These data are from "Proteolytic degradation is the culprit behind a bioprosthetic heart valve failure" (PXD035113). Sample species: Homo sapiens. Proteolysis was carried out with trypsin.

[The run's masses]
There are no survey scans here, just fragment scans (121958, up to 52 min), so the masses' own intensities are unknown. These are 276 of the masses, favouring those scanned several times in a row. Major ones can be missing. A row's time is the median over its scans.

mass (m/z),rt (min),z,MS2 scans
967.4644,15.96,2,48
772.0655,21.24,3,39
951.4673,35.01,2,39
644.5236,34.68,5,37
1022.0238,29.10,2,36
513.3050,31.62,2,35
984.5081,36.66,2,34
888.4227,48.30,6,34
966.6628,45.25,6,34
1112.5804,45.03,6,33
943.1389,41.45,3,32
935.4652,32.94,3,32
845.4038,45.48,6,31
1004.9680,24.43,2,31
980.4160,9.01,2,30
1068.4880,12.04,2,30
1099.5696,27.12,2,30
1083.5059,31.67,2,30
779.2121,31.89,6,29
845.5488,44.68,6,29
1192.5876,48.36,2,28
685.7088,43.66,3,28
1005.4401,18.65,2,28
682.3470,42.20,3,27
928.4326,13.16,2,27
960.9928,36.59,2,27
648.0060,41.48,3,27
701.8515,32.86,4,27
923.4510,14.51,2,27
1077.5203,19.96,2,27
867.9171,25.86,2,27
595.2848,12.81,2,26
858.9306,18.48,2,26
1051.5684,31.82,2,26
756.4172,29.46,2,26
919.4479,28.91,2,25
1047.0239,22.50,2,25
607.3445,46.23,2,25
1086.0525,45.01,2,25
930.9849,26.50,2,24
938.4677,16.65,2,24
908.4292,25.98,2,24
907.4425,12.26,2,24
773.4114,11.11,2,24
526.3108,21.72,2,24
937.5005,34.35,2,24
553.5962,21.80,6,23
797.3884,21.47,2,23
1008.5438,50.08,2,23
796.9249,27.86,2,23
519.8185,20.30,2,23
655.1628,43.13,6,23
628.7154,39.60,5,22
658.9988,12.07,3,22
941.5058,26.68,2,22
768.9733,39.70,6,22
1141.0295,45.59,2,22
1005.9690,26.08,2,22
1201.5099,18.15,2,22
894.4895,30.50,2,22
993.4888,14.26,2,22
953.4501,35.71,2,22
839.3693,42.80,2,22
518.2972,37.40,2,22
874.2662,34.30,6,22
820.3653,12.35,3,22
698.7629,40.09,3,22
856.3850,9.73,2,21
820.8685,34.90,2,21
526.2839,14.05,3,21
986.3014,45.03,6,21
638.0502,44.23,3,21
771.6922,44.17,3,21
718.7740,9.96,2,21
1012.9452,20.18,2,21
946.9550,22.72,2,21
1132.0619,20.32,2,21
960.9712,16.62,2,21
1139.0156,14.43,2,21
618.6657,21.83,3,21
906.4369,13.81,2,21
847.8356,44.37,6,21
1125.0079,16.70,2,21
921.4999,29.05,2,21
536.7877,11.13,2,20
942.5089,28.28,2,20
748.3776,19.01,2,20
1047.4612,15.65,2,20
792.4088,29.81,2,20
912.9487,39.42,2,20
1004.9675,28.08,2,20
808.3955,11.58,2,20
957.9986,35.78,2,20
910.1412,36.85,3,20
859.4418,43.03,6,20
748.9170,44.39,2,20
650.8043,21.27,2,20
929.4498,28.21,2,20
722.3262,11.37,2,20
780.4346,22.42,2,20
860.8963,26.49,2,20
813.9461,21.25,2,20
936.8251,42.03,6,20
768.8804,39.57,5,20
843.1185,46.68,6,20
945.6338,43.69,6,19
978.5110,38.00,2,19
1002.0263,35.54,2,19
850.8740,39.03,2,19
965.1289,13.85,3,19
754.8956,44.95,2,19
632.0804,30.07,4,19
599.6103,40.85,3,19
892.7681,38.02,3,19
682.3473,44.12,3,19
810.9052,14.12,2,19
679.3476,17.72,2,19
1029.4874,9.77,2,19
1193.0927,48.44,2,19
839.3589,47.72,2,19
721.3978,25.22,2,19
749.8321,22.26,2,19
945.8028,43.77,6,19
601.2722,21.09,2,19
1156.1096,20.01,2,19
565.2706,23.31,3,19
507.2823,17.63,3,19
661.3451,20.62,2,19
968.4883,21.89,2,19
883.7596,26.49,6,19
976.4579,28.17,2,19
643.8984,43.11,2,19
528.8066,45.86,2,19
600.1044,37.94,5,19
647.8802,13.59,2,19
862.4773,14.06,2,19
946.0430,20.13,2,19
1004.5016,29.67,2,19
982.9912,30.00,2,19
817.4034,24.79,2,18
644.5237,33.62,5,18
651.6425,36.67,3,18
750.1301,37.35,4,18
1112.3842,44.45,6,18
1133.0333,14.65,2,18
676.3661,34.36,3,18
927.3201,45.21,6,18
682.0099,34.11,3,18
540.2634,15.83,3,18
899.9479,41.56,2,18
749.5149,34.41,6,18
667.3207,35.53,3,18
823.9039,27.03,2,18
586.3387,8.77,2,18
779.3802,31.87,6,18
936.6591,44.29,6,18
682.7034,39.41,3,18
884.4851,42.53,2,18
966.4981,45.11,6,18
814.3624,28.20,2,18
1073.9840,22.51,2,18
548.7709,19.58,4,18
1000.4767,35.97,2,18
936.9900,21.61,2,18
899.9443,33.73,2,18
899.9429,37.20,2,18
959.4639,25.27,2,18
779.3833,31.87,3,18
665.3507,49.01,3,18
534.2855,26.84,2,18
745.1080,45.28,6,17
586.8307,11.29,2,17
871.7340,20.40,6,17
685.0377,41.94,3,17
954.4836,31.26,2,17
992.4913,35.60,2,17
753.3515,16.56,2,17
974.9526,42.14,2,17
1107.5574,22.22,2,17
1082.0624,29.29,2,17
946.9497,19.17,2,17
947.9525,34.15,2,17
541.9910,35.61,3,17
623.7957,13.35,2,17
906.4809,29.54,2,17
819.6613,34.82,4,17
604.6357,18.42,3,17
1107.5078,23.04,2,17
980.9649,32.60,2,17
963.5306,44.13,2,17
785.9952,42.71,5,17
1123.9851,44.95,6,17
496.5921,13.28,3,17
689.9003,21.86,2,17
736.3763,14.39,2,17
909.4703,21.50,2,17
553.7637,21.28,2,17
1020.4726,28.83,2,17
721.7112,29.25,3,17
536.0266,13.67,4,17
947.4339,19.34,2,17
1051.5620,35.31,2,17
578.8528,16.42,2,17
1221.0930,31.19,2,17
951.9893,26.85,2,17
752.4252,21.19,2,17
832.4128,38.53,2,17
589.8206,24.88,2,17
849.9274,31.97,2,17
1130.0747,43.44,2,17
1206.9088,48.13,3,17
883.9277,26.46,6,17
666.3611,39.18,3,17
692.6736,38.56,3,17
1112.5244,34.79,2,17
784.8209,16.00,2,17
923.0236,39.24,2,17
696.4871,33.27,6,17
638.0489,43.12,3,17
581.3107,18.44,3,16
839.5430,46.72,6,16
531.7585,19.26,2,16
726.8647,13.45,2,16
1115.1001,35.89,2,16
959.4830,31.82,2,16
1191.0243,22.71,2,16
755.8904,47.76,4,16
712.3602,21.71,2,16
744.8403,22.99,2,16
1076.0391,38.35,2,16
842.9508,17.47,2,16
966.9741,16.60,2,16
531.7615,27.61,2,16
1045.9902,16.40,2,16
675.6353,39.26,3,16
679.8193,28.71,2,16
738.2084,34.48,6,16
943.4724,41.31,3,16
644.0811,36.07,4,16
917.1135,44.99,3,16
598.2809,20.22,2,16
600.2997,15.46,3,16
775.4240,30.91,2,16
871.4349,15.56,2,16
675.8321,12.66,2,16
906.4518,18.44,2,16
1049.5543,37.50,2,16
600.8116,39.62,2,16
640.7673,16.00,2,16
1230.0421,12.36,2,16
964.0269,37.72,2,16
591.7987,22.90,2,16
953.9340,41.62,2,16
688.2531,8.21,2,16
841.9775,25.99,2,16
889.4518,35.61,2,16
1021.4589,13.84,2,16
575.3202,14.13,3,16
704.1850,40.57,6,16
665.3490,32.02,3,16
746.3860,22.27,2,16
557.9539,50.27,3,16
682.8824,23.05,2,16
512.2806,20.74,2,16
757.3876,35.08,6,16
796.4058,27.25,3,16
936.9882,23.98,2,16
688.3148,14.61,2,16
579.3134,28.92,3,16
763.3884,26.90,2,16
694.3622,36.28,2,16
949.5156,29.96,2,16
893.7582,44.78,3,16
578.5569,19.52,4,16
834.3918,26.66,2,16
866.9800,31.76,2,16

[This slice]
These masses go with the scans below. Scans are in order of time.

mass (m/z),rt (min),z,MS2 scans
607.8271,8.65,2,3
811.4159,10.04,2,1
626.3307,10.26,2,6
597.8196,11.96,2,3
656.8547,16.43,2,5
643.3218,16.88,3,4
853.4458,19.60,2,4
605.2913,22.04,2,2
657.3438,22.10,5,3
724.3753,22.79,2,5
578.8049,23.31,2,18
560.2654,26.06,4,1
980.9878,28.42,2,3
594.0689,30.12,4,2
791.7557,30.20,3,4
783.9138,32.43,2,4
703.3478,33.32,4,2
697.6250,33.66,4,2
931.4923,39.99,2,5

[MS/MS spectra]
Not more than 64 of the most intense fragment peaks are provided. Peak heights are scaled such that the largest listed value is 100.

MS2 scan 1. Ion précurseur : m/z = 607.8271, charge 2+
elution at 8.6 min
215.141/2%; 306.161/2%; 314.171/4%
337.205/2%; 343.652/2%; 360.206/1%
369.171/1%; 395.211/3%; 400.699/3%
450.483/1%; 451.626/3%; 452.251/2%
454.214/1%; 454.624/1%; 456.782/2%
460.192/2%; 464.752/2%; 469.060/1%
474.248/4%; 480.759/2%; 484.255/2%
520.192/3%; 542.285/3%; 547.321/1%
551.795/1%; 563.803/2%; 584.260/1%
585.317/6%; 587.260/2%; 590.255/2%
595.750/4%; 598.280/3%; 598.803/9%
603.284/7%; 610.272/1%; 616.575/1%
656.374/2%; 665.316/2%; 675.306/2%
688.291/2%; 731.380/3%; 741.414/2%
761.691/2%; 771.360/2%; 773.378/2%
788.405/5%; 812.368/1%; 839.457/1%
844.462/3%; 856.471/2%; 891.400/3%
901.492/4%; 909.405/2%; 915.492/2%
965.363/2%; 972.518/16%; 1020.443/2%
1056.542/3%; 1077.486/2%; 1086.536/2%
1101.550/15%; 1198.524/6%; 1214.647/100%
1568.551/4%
Explained peaks: y(4) = 360.206, y(5) = 474.248, y(6) = 603.284, y(7) = 788.405, y(8) = 901.492, y(9) = 972.518, y(10) = 1101.550, b(3) = 314.171, b(6) = 741.414, y(7)-NH3 = 771.360, y(10)-H2O^2+ = 542.285, a(2) = 215.141, p = 1214.647
Possible sequences:
- LEALK(+57.02)ENGGAR, 75%
- something unlisted, 25%

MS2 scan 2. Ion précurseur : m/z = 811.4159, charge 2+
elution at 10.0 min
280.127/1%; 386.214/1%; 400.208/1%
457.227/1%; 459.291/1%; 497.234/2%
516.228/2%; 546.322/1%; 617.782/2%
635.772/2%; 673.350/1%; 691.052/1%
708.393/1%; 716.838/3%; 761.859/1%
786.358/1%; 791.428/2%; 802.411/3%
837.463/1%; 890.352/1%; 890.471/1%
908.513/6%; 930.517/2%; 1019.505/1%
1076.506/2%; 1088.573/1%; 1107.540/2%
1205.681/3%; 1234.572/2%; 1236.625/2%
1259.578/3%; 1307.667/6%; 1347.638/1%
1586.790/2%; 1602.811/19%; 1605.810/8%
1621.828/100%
Explained peaks: y(5) = 459.291, y(6) = 546.322, y(8) = 837.463, y(12) = 1236.625, y(13) = 1307.667, b(8)^2+ = 457.227, b(9) = 1076.506, b(11) = 1234.572, b(11)^2+ = 617.782, y(9)-H2O = 890.471, y(10)-NH3 = 1019.505, b(4)-H2O = 497.234, p-H2O^2+ = 802.411, p = 1621.828
Possible sequences:
- (+57.02)-EKAEAQAQYSAAVAK, 25%
- EK(+57.02)AEAQAQYSAAVAK, 10%
- something unlisted, 65%
The fragments leave the site open.

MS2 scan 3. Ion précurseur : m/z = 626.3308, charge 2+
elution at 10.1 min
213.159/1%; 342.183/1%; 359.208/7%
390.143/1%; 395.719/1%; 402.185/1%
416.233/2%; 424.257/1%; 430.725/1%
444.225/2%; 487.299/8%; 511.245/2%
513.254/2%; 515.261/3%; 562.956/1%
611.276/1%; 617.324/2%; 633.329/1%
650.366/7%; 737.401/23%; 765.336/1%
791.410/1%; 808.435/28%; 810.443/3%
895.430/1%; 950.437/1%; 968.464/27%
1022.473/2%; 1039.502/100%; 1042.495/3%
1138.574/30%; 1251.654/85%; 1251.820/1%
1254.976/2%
Explained peaks: y(3) = 359.208, y(4) = 487.299, y(5) = 650.366, y(6) = 737.401, y(7) = 808.435, y(8) = 968.464, y(9) = 1039.502, y(10) = 1138.574, b(2) = 213.159, b(4) = 444.225, b(5) = 515.261, y(3)-NH3 = 342.183, y(5)-NH3 = 633.329, y(7)-NH3 = 791.410, y(7)-H2O^2+ = 395.719, y(8)-H2O = 950.437, y(9)-NH3 = 1022.473, y(9)-H2O^2+ = 511.245, a(4) = 416.233, p-H2O^2+ = 617.324, p = 1251.654, internal AC(+57.02)AS = 390.143, internal VAC(+57.02)A = 402.185
Possible sequences:
- IVAC(+57.02)ASYKPSR, 99%

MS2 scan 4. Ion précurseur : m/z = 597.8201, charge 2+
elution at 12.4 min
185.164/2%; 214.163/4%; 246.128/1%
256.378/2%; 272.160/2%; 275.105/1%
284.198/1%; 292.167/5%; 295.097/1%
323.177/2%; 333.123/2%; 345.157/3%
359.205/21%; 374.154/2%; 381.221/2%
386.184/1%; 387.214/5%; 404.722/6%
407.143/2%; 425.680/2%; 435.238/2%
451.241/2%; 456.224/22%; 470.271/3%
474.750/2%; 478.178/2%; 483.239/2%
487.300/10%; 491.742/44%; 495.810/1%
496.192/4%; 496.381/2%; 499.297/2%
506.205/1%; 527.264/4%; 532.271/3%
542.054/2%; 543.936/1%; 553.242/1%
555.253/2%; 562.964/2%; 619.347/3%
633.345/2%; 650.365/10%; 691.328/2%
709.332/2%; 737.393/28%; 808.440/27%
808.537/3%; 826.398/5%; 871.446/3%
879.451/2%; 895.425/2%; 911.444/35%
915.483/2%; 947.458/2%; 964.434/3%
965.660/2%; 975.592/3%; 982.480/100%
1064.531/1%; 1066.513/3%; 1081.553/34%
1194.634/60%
Compared with scan 3, this peptide measures about 57.02 Da lighter. Shared peaks include scan 3's y(3), y(4), y(5), y(6) and y(7). Shifted by that mass: scan 3's y(8) to 911.444, y(9) to 982.480, y(10) to 1081.553.
Explained peaks: y(3) = 359.205, y(4) = 487.300, y(5) = 650.365, y(6) = 737.393, y(7) = 808.440, y(7)^2+ = 404.722, y(8) = 911.444, y(8)^2+ = 456.224, y(9) = 982.480, y(9)^2+ = 491.742, y(10) = 1081.553, b(3) = 284.198, y(4)-NH3 = 470.271, y(5)-NH3 = 633.345, y(10)-NH3 = 1064.531, y(10)-H2O^2+ = 532.271, b(6)-H2O = 527.264, b(9)-H2O = 915.483, a(2) = 185.164, p = 1194.634, internal YK = 292.167, internal ACAS = 333.123
Possible sequences:
- IVACASYKPSR, 99%

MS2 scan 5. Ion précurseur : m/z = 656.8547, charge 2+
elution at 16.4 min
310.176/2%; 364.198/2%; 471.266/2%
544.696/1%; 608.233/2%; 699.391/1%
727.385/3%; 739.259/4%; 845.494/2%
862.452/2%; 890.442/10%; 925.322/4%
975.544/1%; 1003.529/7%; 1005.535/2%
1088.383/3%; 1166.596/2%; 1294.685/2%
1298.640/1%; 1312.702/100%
Explained peaks: y(2) = 310.176, b(5) = 471.266, b(7) = 727.385, b(7)^2+ = 364.198, b(8) = 890.442, b(9) = 1003.529, b(10) = 1166.596, a(7) = 699.391, a(8) = 862.452, p = 1312.702
Possible sequences:
- RGGSIQQYIYK, 99%

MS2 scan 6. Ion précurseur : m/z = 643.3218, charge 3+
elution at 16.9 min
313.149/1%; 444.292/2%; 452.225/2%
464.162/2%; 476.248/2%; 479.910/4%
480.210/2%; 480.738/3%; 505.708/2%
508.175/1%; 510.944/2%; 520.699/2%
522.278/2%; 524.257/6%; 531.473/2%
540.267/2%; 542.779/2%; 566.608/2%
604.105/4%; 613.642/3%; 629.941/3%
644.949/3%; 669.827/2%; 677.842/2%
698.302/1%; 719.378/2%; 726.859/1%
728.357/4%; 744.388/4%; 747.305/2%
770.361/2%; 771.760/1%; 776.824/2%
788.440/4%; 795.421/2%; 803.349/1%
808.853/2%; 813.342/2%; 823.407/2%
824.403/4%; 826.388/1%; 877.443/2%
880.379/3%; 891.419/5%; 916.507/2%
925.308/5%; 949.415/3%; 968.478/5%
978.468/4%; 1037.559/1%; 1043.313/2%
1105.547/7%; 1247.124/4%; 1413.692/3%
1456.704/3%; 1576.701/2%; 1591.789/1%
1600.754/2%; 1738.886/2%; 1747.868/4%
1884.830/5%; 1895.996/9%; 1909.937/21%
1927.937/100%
Explained peaks: y(6) = 744.388, y(8) = 968.478, y(9) = 1105.547, b(7) = 823.407, b(8)^2+ = 480.738, b(9)^2+ = 524.257, b(12)^2+ = 677.842, b(13)^2+ = 728.357, b(15)^2+ = 891.419, b(14)-H2O = 1600.754, p = 1927.937
Possible sequences:
- ASRPYTFHSHGITYYK, 90%

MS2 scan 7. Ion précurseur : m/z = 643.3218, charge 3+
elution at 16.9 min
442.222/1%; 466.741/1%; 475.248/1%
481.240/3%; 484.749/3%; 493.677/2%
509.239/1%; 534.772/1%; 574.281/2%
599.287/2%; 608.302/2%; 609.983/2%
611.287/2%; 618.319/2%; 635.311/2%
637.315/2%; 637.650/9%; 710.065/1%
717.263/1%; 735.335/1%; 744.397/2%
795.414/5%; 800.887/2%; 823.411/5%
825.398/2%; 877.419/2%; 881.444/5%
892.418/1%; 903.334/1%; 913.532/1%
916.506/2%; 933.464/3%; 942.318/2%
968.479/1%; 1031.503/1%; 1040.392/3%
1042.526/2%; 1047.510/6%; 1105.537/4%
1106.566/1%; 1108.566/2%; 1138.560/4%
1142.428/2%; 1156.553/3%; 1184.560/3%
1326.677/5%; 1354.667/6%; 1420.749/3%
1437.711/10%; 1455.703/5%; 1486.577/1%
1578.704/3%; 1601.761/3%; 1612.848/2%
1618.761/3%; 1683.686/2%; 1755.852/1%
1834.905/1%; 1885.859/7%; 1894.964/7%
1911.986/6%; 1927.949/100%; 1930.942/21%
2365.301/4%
Same precursor as scan 6 and at about the same time. Shared peaks include scan 6's b(7), y(6), y(8) and y(9).
Explained peaks: y(4) = 574.281, y(6) = 744.397, y(7) = 881.444, y(8) = 968.479, y(8)^2+ = 484.749, y(9) = 1105.537, b(7) = 823.411, b(9) = 1047.510, b(10) = 1184.560, b(12) = 1354.667, b(13) = 1455.703, b(14) = 1618.761, b(13)-H2O = 1437.711, b(14)-NH3 = 1601.761, b(14)-H2O^2+ = 800.887, a(7) = 795.414, p-H2O^3+ = 637.315, p-NH3^3+ = 637.650, p = 1927.949, internal PYTF = 509.239
Possible sequences:
- ASRPYTFHSHGITYYK, 90%

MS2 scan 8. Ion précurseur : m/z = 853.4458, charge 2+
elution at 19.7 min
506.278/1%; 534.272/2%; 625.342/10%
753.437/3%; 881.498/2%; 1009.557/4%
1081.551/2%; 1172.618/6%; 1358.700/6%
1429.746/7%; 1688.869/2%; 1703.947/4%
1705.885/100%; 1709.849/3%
Explained peaks: y(6) = 625.342, y(7) = 753.437, y(8) = 881.498, y(9) = 1009.557, y(10) = 1172.618, y(11) = 1358.700, y(12) = 1429.746, b(4) = 534.272, b(8) = 1081.551, a(4) = 506.278, p = 1705.885
Possible sequences:
- YLAWYQQKPGQAPR, 99%

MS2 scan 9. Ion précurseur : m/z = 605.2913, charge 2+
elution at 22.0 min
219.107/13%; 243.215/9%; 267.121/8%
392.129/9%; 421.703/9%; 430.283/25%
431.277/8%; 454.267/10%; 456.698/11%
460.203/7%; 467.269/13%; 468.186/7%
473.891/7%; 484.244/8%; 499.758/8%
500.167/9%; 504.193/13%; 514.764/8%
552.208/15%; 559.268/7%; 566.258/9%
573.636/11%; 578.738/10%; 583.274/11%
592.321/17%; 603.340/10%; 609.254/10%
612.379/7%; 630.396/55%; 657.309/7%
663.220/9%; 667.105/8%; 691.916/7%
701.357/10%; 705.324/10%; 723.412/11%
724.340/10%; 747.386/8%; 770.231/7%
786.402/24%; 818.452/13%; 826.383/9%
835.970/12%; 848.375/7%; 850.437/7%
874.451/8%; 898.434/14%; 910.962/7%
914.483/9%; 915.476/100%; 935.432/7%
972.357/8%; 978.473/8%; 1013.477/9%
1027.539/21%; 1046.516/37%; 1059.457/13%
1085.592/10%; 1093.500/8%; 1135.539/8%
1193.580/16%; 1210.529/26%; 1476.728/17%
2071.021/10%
Explained peaks: y(4) = 430.283, y(6) = 630.396, y(8) = 818.452, y(9) = 915.476, y(10) = 1046.516, b(3) = 392.129, y(6)-H2O = 612.379
Possible sequences:
- YMD(-18.01)GMTVGVVR, 90%

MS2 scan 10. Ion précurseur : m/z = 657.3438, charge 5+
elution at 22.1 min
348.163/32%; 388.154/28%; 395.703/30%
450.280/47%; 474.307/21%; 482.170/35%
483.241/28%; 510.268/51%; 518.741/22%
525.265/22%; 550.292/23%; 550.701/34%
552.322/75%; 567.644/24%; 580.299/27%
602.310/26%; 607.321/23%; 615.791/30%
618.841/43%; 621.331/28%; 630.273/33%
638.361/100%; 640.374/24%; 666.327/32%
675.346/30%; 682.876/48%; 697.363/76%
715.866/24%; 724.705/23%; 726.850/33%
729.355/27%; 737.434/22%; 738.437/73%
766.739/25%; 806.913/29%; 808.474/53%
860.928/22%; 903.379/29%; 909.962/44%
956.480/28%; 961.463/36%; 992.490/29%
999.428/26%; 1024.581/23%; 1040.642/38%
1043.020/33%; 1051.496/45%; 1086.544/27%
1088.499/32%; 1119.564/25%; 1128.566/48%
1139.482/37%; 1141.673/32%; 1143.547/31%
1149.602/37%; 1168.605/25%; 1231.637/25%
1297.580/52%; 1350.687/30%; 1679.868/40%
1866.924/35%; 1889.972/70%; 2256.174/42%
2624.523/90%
Explained peaks: y(3) = 450.280, y(5) = 638.361, y(6) = 737.434, y(7) = 808.474, y(11) = 1168.605, y(13)^2+ = 697.363, y(16)^3+ = 567.644, b(16)^2+ = 909.962, b(17) = 1889.972, b(20)^2+ = 1086.544, b(20)^3+ = 724.705, y(5)-NH3 = 621.331, b(9)-H2O^2+ = 525.265, b(13)-NH3^2+ = 726.850, b(21)-NH3^2+ = 1128.566
Possible sequences:
- FLQEQGHRAEATTLHVAPQGTAMAVSTFRK, 90%

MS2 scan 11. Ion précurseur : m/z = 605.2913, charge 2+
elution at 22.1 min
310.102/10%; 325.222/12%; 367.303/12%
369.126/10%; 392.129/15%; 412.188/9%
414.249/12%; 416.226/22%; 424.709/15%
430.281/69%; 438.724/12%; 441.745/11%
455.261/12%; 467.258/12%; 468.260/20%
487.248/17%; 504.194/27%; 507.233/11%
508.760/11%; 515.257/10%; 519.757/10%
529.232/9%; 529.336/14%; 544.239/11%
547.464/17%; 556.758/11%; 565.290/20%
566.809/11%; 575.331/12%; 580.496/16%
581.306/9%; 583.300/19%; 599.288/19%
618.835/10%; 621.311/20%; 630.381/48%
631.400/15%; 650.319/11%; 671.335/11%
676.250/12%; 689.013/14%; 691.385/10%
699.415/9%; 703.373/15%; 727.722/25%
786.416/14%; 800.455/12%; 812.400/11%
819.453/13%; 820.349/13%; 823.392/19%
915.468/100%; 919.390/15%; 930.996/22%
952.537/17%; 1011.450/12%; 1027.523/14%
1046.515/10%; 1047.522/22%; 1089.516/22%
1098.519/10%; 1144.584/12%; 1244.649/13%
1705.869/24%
Same precursor as scan 9 and at about the same time. A modification may sit on another residue here, which would move the fragments between the two sites. Recurring here: scan 9's y(4), y(9) and y(10).
Explained peaks: y(4) = 430.281, y(5) = 529.336, y(8) = 800.455, y(9) = 915.468, y(10) = 1046.515, b(3)-H2O = 392.129
Possible sequences:
- YMDGMT(-18.01)VGVVR, 70%
- YMD(-18.01)GMTVGVVR, 15%
- something unlisted, 15%
The fragments leave the site open.

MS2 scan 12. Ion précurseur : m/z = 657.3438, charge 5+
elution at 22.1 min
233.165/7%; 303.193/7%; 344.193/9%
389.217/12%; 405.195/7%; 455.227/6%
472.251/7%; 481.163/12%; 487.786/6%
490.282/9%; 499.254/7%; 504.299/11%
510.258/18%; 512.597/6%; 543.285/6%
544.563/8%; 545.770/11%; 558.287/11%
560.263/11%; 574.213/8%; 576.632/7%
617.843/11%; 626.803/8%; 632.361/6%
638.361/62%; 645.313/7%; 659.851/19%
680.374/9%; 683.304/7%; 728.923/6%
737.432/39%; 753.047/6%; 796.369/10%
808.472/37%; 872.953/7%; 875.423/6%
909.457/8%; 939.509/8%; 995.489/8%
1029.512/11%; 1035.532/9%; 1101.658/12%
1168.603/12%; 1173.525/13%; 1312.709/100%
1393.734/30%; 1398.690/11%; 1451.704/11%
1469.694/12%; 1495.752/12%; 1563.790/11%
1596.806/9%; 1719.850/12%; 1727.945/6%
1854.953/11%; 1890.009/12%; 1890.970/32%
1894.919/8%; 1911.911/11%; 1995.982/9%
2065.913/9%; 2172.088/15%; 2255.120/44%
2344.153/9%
The same precursor as scan 10 and at about the same time. The peaks in common include that scan's y(5), y(6), y(7) and y(11).
Explained peaks: y(5) = 638.361, y(6) = 737.432, y(7) = 808.472, y(8) = 939.509, y(11) = 1168.603, y(13) = 1393.734, b(3) = 389.217, b(13) = 1469.694, b(15) = 1719.850, b(20) = 2172.088, b(22) = 2344.153, y(20)-NH3^2+ = 1035.532, b(13)-H2O = 1451.704, b(21)-H2O = 2255.120, a(2) = 233.165, internal PQGTA = 455.227
Possible sequences:
- FLQEQGHRAEATTLHVAPQGTAMAVSTFRK, 90%

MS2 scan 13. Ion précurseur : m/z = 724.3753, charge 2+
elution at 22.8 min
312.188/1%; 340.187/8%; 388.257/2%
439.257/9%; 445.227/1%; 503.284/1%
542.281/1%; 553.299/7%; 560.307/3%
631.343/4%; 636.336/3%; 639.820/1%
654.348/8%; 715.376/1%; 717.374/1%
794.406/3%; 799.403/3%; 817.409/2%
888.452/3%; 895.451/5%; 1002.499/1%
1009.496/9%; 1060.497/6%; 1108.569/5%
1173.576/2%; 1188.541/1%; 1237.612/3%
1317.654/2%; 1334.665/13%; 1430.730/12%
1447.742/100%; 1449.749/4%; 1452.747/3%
Explained peaks: nothing assigned
Possible sequences: none found

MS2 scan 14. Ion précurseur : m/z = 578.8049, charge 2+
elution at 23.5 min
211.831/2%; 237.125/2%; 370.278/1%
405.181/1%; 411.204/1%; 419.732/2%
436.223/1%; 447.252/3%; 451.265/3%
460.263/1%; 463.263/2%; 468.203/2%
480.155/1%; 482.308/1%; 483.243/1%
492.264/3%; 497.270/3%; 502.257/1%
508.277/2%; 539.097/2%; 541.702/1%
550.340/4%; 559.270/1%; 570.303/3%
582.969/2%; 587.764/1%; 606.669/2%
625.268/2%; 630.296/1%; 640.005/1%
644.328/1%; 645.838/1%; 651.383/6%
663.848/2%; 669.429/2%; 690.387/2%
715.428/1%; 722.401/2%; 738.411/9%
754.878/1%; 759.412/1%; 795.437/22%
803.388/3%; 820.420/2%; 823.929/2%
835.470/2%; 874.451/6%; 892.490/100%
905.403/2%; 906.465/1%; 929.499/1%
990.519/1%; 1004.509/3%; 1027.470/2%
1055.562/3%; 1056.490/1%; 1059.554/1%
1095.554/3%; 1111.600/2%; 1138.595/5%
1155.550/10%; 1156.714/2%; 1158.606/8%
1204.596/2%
Explained peaks: y(3) = 451.265, y(4) = 550.340, y(5) = 651.383, y(6) = 738.411, y(7) = 795.437, y(8) = 892.490, y(9)^2+ = 497.270, a(2) = 237.125
Possible sequences:
- YTPGSTVLYR, 99%

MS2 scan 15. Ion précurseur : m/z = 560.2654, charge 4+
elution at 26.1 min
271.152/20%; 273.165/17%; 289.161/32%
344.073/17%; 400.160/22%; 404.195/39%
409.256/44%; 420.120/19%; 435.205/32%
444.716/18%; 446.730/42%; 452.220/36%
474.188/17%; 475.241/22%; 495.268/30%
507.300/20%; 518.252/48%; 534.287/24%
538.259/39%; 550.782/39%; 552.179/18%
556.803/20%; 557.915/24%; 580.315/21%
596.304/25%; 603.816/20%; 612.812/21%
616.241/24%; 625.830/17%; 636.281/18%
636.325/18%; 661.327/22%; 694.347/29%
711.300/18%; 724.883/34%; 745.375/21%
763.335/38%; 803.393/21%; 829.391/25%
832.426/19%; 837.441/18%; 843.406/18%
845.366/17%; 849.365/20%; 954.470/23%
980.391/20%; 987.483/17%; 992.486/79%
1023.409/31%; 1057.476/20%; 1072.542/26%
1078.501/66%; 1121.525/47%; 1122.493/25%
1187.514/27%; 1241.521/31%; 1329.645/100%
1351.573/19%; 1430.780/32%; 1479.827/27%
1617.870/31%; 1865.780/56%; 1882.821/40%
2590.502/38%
Explained peaks: y(2) = 289.161, y(3) = 404.195, y(8) = 1023.409, y(9) = 1122.493, y(16) = 1882.821, b(8) = 832.426, b(12) = 1329.645, b(14)^2+ = 803.393, y(2)-H2O = 271.152, y(5)-NH3 = 616.241, y(10)-H2O = 1241.521, y(16)-NH3 = 1865.780
Possible sequences:
- EIINVGHS(-18.01)FHVNFEDNDNR, 15%
- E(-18.01)IINVGHSFHVNFEDNDNR, 15%
- something unlisted, 70%
The fragments leave the site open.

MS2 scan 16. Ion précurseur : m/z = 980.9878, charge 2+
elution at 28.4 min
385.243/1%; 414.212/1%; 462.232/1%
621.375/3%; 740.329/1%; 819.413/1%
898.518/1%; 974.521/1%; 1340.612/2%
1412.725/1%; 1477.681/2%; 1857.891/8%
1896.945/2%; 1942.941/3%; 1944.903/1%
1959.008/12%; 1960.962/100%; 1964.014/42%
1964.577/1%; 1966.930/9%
Explained peaks: y(3) = 462.232, y(10) = 1340.612, y(11) = 1477.681, b(4) = 385.243, b(6) = 621.375
Possible sequences:
- TVIAVHYLDETEQWEK, 85%
- something unlisted, 15%

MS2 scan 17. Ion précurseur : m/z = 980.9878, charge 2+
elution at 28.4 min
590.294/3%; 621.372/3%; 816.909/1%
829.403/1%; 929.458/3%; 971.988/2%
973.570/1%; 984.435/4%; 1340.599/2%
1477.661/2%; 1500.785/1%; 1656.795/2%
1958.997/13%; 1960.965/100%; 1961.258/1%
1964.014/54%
The same precursor as scan 16 and at about the same time. The peaks in common include that scan's b(6), y(10) and y(11).
Explained peaks: y(4) = 590.294, y(10) = 1340.599, y(11) = 1477.661, b(6) = 621.372, p-H2O^2+ = 971.988, p = 1960.965
Possible sequences:
- TVIAVHYLDETEQWEK, 60%
- something unlisted, 40%

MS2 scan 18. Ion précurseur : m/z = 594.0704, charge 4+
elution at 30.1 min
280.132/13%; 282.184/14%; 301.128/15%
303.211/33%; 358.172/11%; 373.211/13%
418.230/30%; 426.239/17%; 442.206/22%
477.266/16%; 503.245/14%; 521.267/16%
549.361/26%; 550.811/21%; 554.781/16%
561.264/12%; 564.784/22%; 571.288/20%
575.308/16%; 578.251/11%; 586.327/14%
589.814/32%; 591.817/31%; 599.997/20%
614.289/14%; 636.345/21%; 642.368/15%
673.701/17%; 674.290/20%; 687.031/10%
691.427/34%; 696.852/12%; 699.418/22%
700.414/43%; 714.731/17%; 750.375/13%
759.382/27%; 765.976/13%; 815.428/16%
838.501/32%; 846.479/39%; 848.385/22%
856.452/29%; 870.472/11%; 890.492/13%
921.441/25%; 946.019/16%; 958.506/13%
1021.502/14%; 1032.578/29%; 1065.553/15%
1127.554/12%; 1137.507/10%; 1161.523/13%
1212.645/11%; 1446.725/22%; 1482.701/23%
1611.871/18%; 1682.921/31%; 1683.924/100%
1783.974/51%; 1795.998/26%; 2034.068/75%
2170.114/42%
Explained peaks: y(2) = 303.211, y(4) = 549.361, y(6) = 691.427, y(7) = 838.501, y(14) = 1611.871, y(15) = 1682.921, y(16) = 1795.998, b(5) = 578.251, b(9) = 1065.553, y(18)-H2O = 2034.068, b(13)-H2O = 1446.725, b(14)-H2O^2+ = 759.382, p-NH3^4+ = 589.814, internal TQQ = 358.172
Possible sequences:
- GYTQQLAFRQPSSAFAAFVKR, 90%

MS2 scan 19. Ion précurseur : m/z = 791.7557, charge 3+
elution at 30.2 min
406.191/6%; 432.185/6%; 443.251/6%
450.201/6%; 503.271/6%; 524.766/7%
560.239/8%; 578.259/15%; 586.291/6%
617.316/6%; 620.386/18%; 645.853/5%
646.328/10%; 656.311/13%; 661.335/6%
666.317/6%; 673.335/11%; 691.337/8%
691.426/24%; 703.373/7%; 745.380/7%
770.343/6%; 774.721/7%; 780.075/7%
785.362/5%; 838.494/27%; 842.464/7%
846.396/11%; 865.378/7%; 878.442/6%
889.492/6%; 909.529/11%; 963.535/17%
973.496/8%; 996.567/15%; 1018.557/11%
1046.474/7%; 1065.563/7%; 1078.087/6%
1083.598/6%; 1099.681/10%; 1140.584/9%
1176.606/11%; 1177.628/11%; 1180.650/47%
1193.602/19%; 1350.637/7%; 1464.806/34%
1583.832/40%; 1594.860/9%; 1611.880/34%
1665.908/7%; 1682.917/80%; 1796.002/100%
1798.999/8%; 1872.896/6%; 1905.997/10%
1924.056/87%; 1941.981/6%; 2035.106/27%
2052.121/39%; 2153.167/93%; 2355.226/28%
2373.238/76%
The same neutral mass as scan 18, in a different charge state and at about the same time. Shared peaks include that scan's b(5), b(9), y(6), y(7), y(14), y(15) and y(16).
Explained peaks: y(5) = 620.386, y(6) = 691.426, y(7) = 838.494, y(8) = 909.529, y(9) = 996.567, y(10) = 1083.598, y(11) = 1180.650, y(13) = 1464.806, y(14) = 1611.880, y(15) = 1682.917, y(16) = 1796.002, y(17) = 1924.056, y(18) = 2052.121, y(19) = 2153.167, b(4) = 450.201, b(5) = 578.259, b(6) = 691.337, b(9) = 1065.563, b(10) = 1193.602, y(12)-H2O^2+ = 645.853, y(14)-NH3 = 1594.860, y(15)-NH3 = 1665.908, y(16)-H2O^2+ = 889.492, y(18)-NH3 = 2035.106, b(4)-H2O = 432.185, b(6)-H2O = 673.335, b(9)-NH3^2+ = 524.766, p = 2373.238, internal AFRQ = 503.271
Possible sequences:
- GYTQQLAFRQPSSAFAAFVKR, 99%

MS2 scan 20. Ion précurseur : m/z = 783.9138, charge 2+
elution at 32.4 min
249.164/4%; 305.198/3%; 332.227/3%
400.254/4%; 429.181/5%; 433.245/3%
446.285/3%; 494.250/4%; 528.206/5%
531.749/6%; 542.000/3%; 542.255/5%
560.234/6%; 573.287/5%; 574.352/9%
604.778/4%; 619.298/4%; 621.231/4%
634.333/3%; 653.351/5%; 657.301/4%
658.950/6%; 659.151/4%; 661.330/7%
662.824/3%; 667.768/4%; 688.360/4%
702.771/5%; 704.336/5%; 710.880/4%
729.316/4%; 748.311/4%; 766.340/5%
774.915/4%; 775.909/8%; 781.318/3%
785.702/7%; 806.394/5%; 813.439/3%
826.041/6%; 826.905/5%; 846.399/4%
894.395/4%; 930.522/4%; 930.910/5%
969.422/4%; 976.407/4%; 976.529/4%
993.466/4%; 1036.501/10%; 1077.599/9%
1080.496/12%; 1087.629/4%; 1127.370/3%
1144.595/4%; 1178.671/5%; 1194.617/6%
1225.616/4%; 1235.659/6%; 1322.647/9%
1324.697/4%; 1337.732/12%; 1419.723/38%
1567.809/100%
Explained peaks: y(5) = 574.352, y(8) = 930.522, y(9) = 1077.599, y(11) = 1235.659, b(7) = 766.340, b(8) = 894.395, b(9) = 993.466, b(10) = 1080.496
Possible sequences:
- FPSGTFEQVSQLVK, 99%

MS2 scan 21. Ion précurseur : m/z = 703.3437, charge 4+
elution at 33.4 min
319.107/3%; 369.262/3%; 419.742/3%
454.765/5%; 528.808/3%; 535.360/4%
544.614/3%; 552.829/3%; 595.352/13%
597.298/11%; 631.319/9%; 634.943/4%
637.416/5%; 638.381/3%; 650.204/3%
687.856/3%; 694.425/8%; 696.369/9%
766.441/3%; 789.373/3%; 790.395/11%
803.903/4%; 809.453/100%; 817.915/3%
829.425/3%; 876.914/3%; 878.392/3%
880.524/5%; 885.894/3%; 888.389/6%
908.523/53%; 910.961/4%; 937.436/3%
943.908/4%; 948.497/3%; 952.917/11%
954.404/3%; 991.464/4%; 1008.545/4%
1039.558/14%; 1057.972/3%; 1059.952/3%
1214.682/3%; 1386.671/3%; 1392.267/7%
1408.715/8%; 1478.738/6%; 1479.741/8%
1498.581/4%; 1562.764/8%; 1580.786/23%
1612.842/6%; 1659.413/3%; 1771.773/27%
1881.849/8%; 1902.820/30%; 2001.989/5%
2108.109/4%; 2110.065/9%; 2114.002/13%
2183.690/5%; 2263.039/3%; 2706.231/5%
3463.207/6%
Explained peaks: nothing assigned
Possible sequences: unidentified

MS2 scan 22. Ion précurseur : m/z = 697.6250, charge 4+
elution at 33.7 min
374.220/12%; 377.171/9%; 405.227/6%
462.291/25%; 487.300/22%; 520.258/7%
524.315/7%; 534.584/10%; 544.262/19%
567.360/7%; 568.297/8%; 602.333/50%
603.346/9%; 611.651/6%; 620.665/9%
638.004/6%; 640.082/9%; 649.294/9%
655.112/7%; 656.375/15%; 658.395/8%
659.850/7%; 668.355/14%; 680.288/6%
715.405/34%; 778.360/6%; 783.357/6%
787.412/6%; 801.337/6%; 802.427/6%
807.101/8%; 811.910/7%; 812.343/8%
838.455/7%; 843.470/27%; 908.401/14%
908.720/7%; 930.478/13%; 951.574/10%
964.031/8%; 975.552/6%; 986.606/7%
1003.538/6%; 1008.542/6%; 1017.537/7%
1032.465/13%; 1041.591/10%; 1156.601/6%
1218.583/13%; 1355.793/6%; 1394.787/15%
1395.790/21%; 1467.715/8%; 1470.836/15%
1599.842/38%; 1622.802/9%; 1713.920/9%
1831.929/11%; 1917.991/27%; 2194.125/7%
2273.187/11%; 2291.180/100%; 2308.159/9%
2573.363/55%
Explained peaks: y(3) = 374.220, y(4) = 487.300, y(5) = 602.333, y(6) = 715.405, y(7) = 843.470, y(10) = 1218.583, y(14) = 1622.802, y(14)^2+ = 811.910, y(17) = 1917.991, y(19) = 2194.125, y(20) = 2291.180, y(21)^3+ = 807.101, y(23) = 2573.363, y(20)-H2O = 2273.187, internal PGHL = 405.227, internal PGHLDE = 649.294, internal PGKPYI = 656.375
Possible sequences:
- ITPGKPYILT(-18.01)VPGHLDEMQLDIQAR, 40%
- IT(-18.01)PGKPYILTVPGHLDEMQLDIQAR, 30%
- something unlisted, 30%
The fragments leave the site open.

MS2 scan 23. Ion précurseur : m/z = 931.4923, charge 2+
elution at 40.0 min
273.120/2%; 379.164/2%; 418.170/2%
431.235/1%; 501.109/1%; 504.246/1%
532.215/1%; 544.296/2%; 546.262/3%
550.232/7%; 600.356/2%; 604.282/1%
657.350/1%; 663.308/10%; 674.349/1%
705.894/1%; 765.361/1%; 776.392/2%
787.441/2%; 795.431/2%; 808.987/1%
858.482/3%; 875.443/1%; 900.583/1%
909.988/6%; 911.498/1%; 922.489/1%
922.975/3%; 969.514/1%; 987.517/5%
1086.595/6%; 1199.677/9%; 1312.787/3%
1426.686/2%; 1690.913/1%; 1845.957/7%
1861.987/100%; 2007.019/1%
Explained peaks: y(3) = 431.235, y(4) = 546.262, y(5) = 674.349, y(6) = 787.441, y(7) = 858.482, y(8) = 987.517, y(9) = 1086.595, y(10) = 1199.677, b(6) = 663.308, b(7) = 776.392, y(8)-H2O = 969.514, p-H2O^2+ = 922.489, p-NH3^2+ = 922.975
Possible sequences:
- (+57.02)-GATYNVIVEALKDQQR, 70%
- something unlisted, 30%

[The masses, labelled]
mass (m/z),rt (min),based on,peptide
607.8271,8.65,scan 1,LEALK(+57.02)ENGGAR (uncertain)
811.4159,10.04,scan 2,(+57.02)-EKAEAQAQYSAAVAK (only a guess)
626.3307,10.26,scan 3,IVAC(+57.02)ASYKPSR
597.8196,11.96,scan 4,IVACASYKPSR
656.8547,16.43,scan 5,RGGSIQQYIYK
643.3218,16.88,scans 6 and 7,ASRPYTFHSHGITYYK
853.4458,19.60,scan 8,YLAWYQQKPGQAPR
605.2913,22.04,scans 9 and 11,YMD(-18.01)GMTVGVVR
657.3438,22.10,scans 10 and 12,FLQEQGHRAEATTLHVAPQGTAMAVSTFRK
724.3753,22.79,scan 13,no label
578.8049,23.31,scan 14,YTPGSTVLYR
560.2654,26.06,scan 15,EIINVGHS(-18.01)FHVNFEDNDNR (only a guess)
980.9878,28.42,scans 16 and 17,TVIAVHYLDETEQWEK
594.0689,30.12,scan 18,GYTQQLAFRQPSSAFAAFVKR
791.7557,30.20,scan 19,GYTQQLAFRQPSSAFAAFVKR
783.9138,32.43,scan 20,FPSGTFEQVSQLVK
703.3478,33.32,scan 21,no label
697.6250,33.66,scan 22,ITPGKPYILT(-18.01)VPGHLDEMQLDIQAR (only a guess)
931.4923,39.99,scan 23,(+57.02)-GATYNVIVEALKDQQR (uncertain)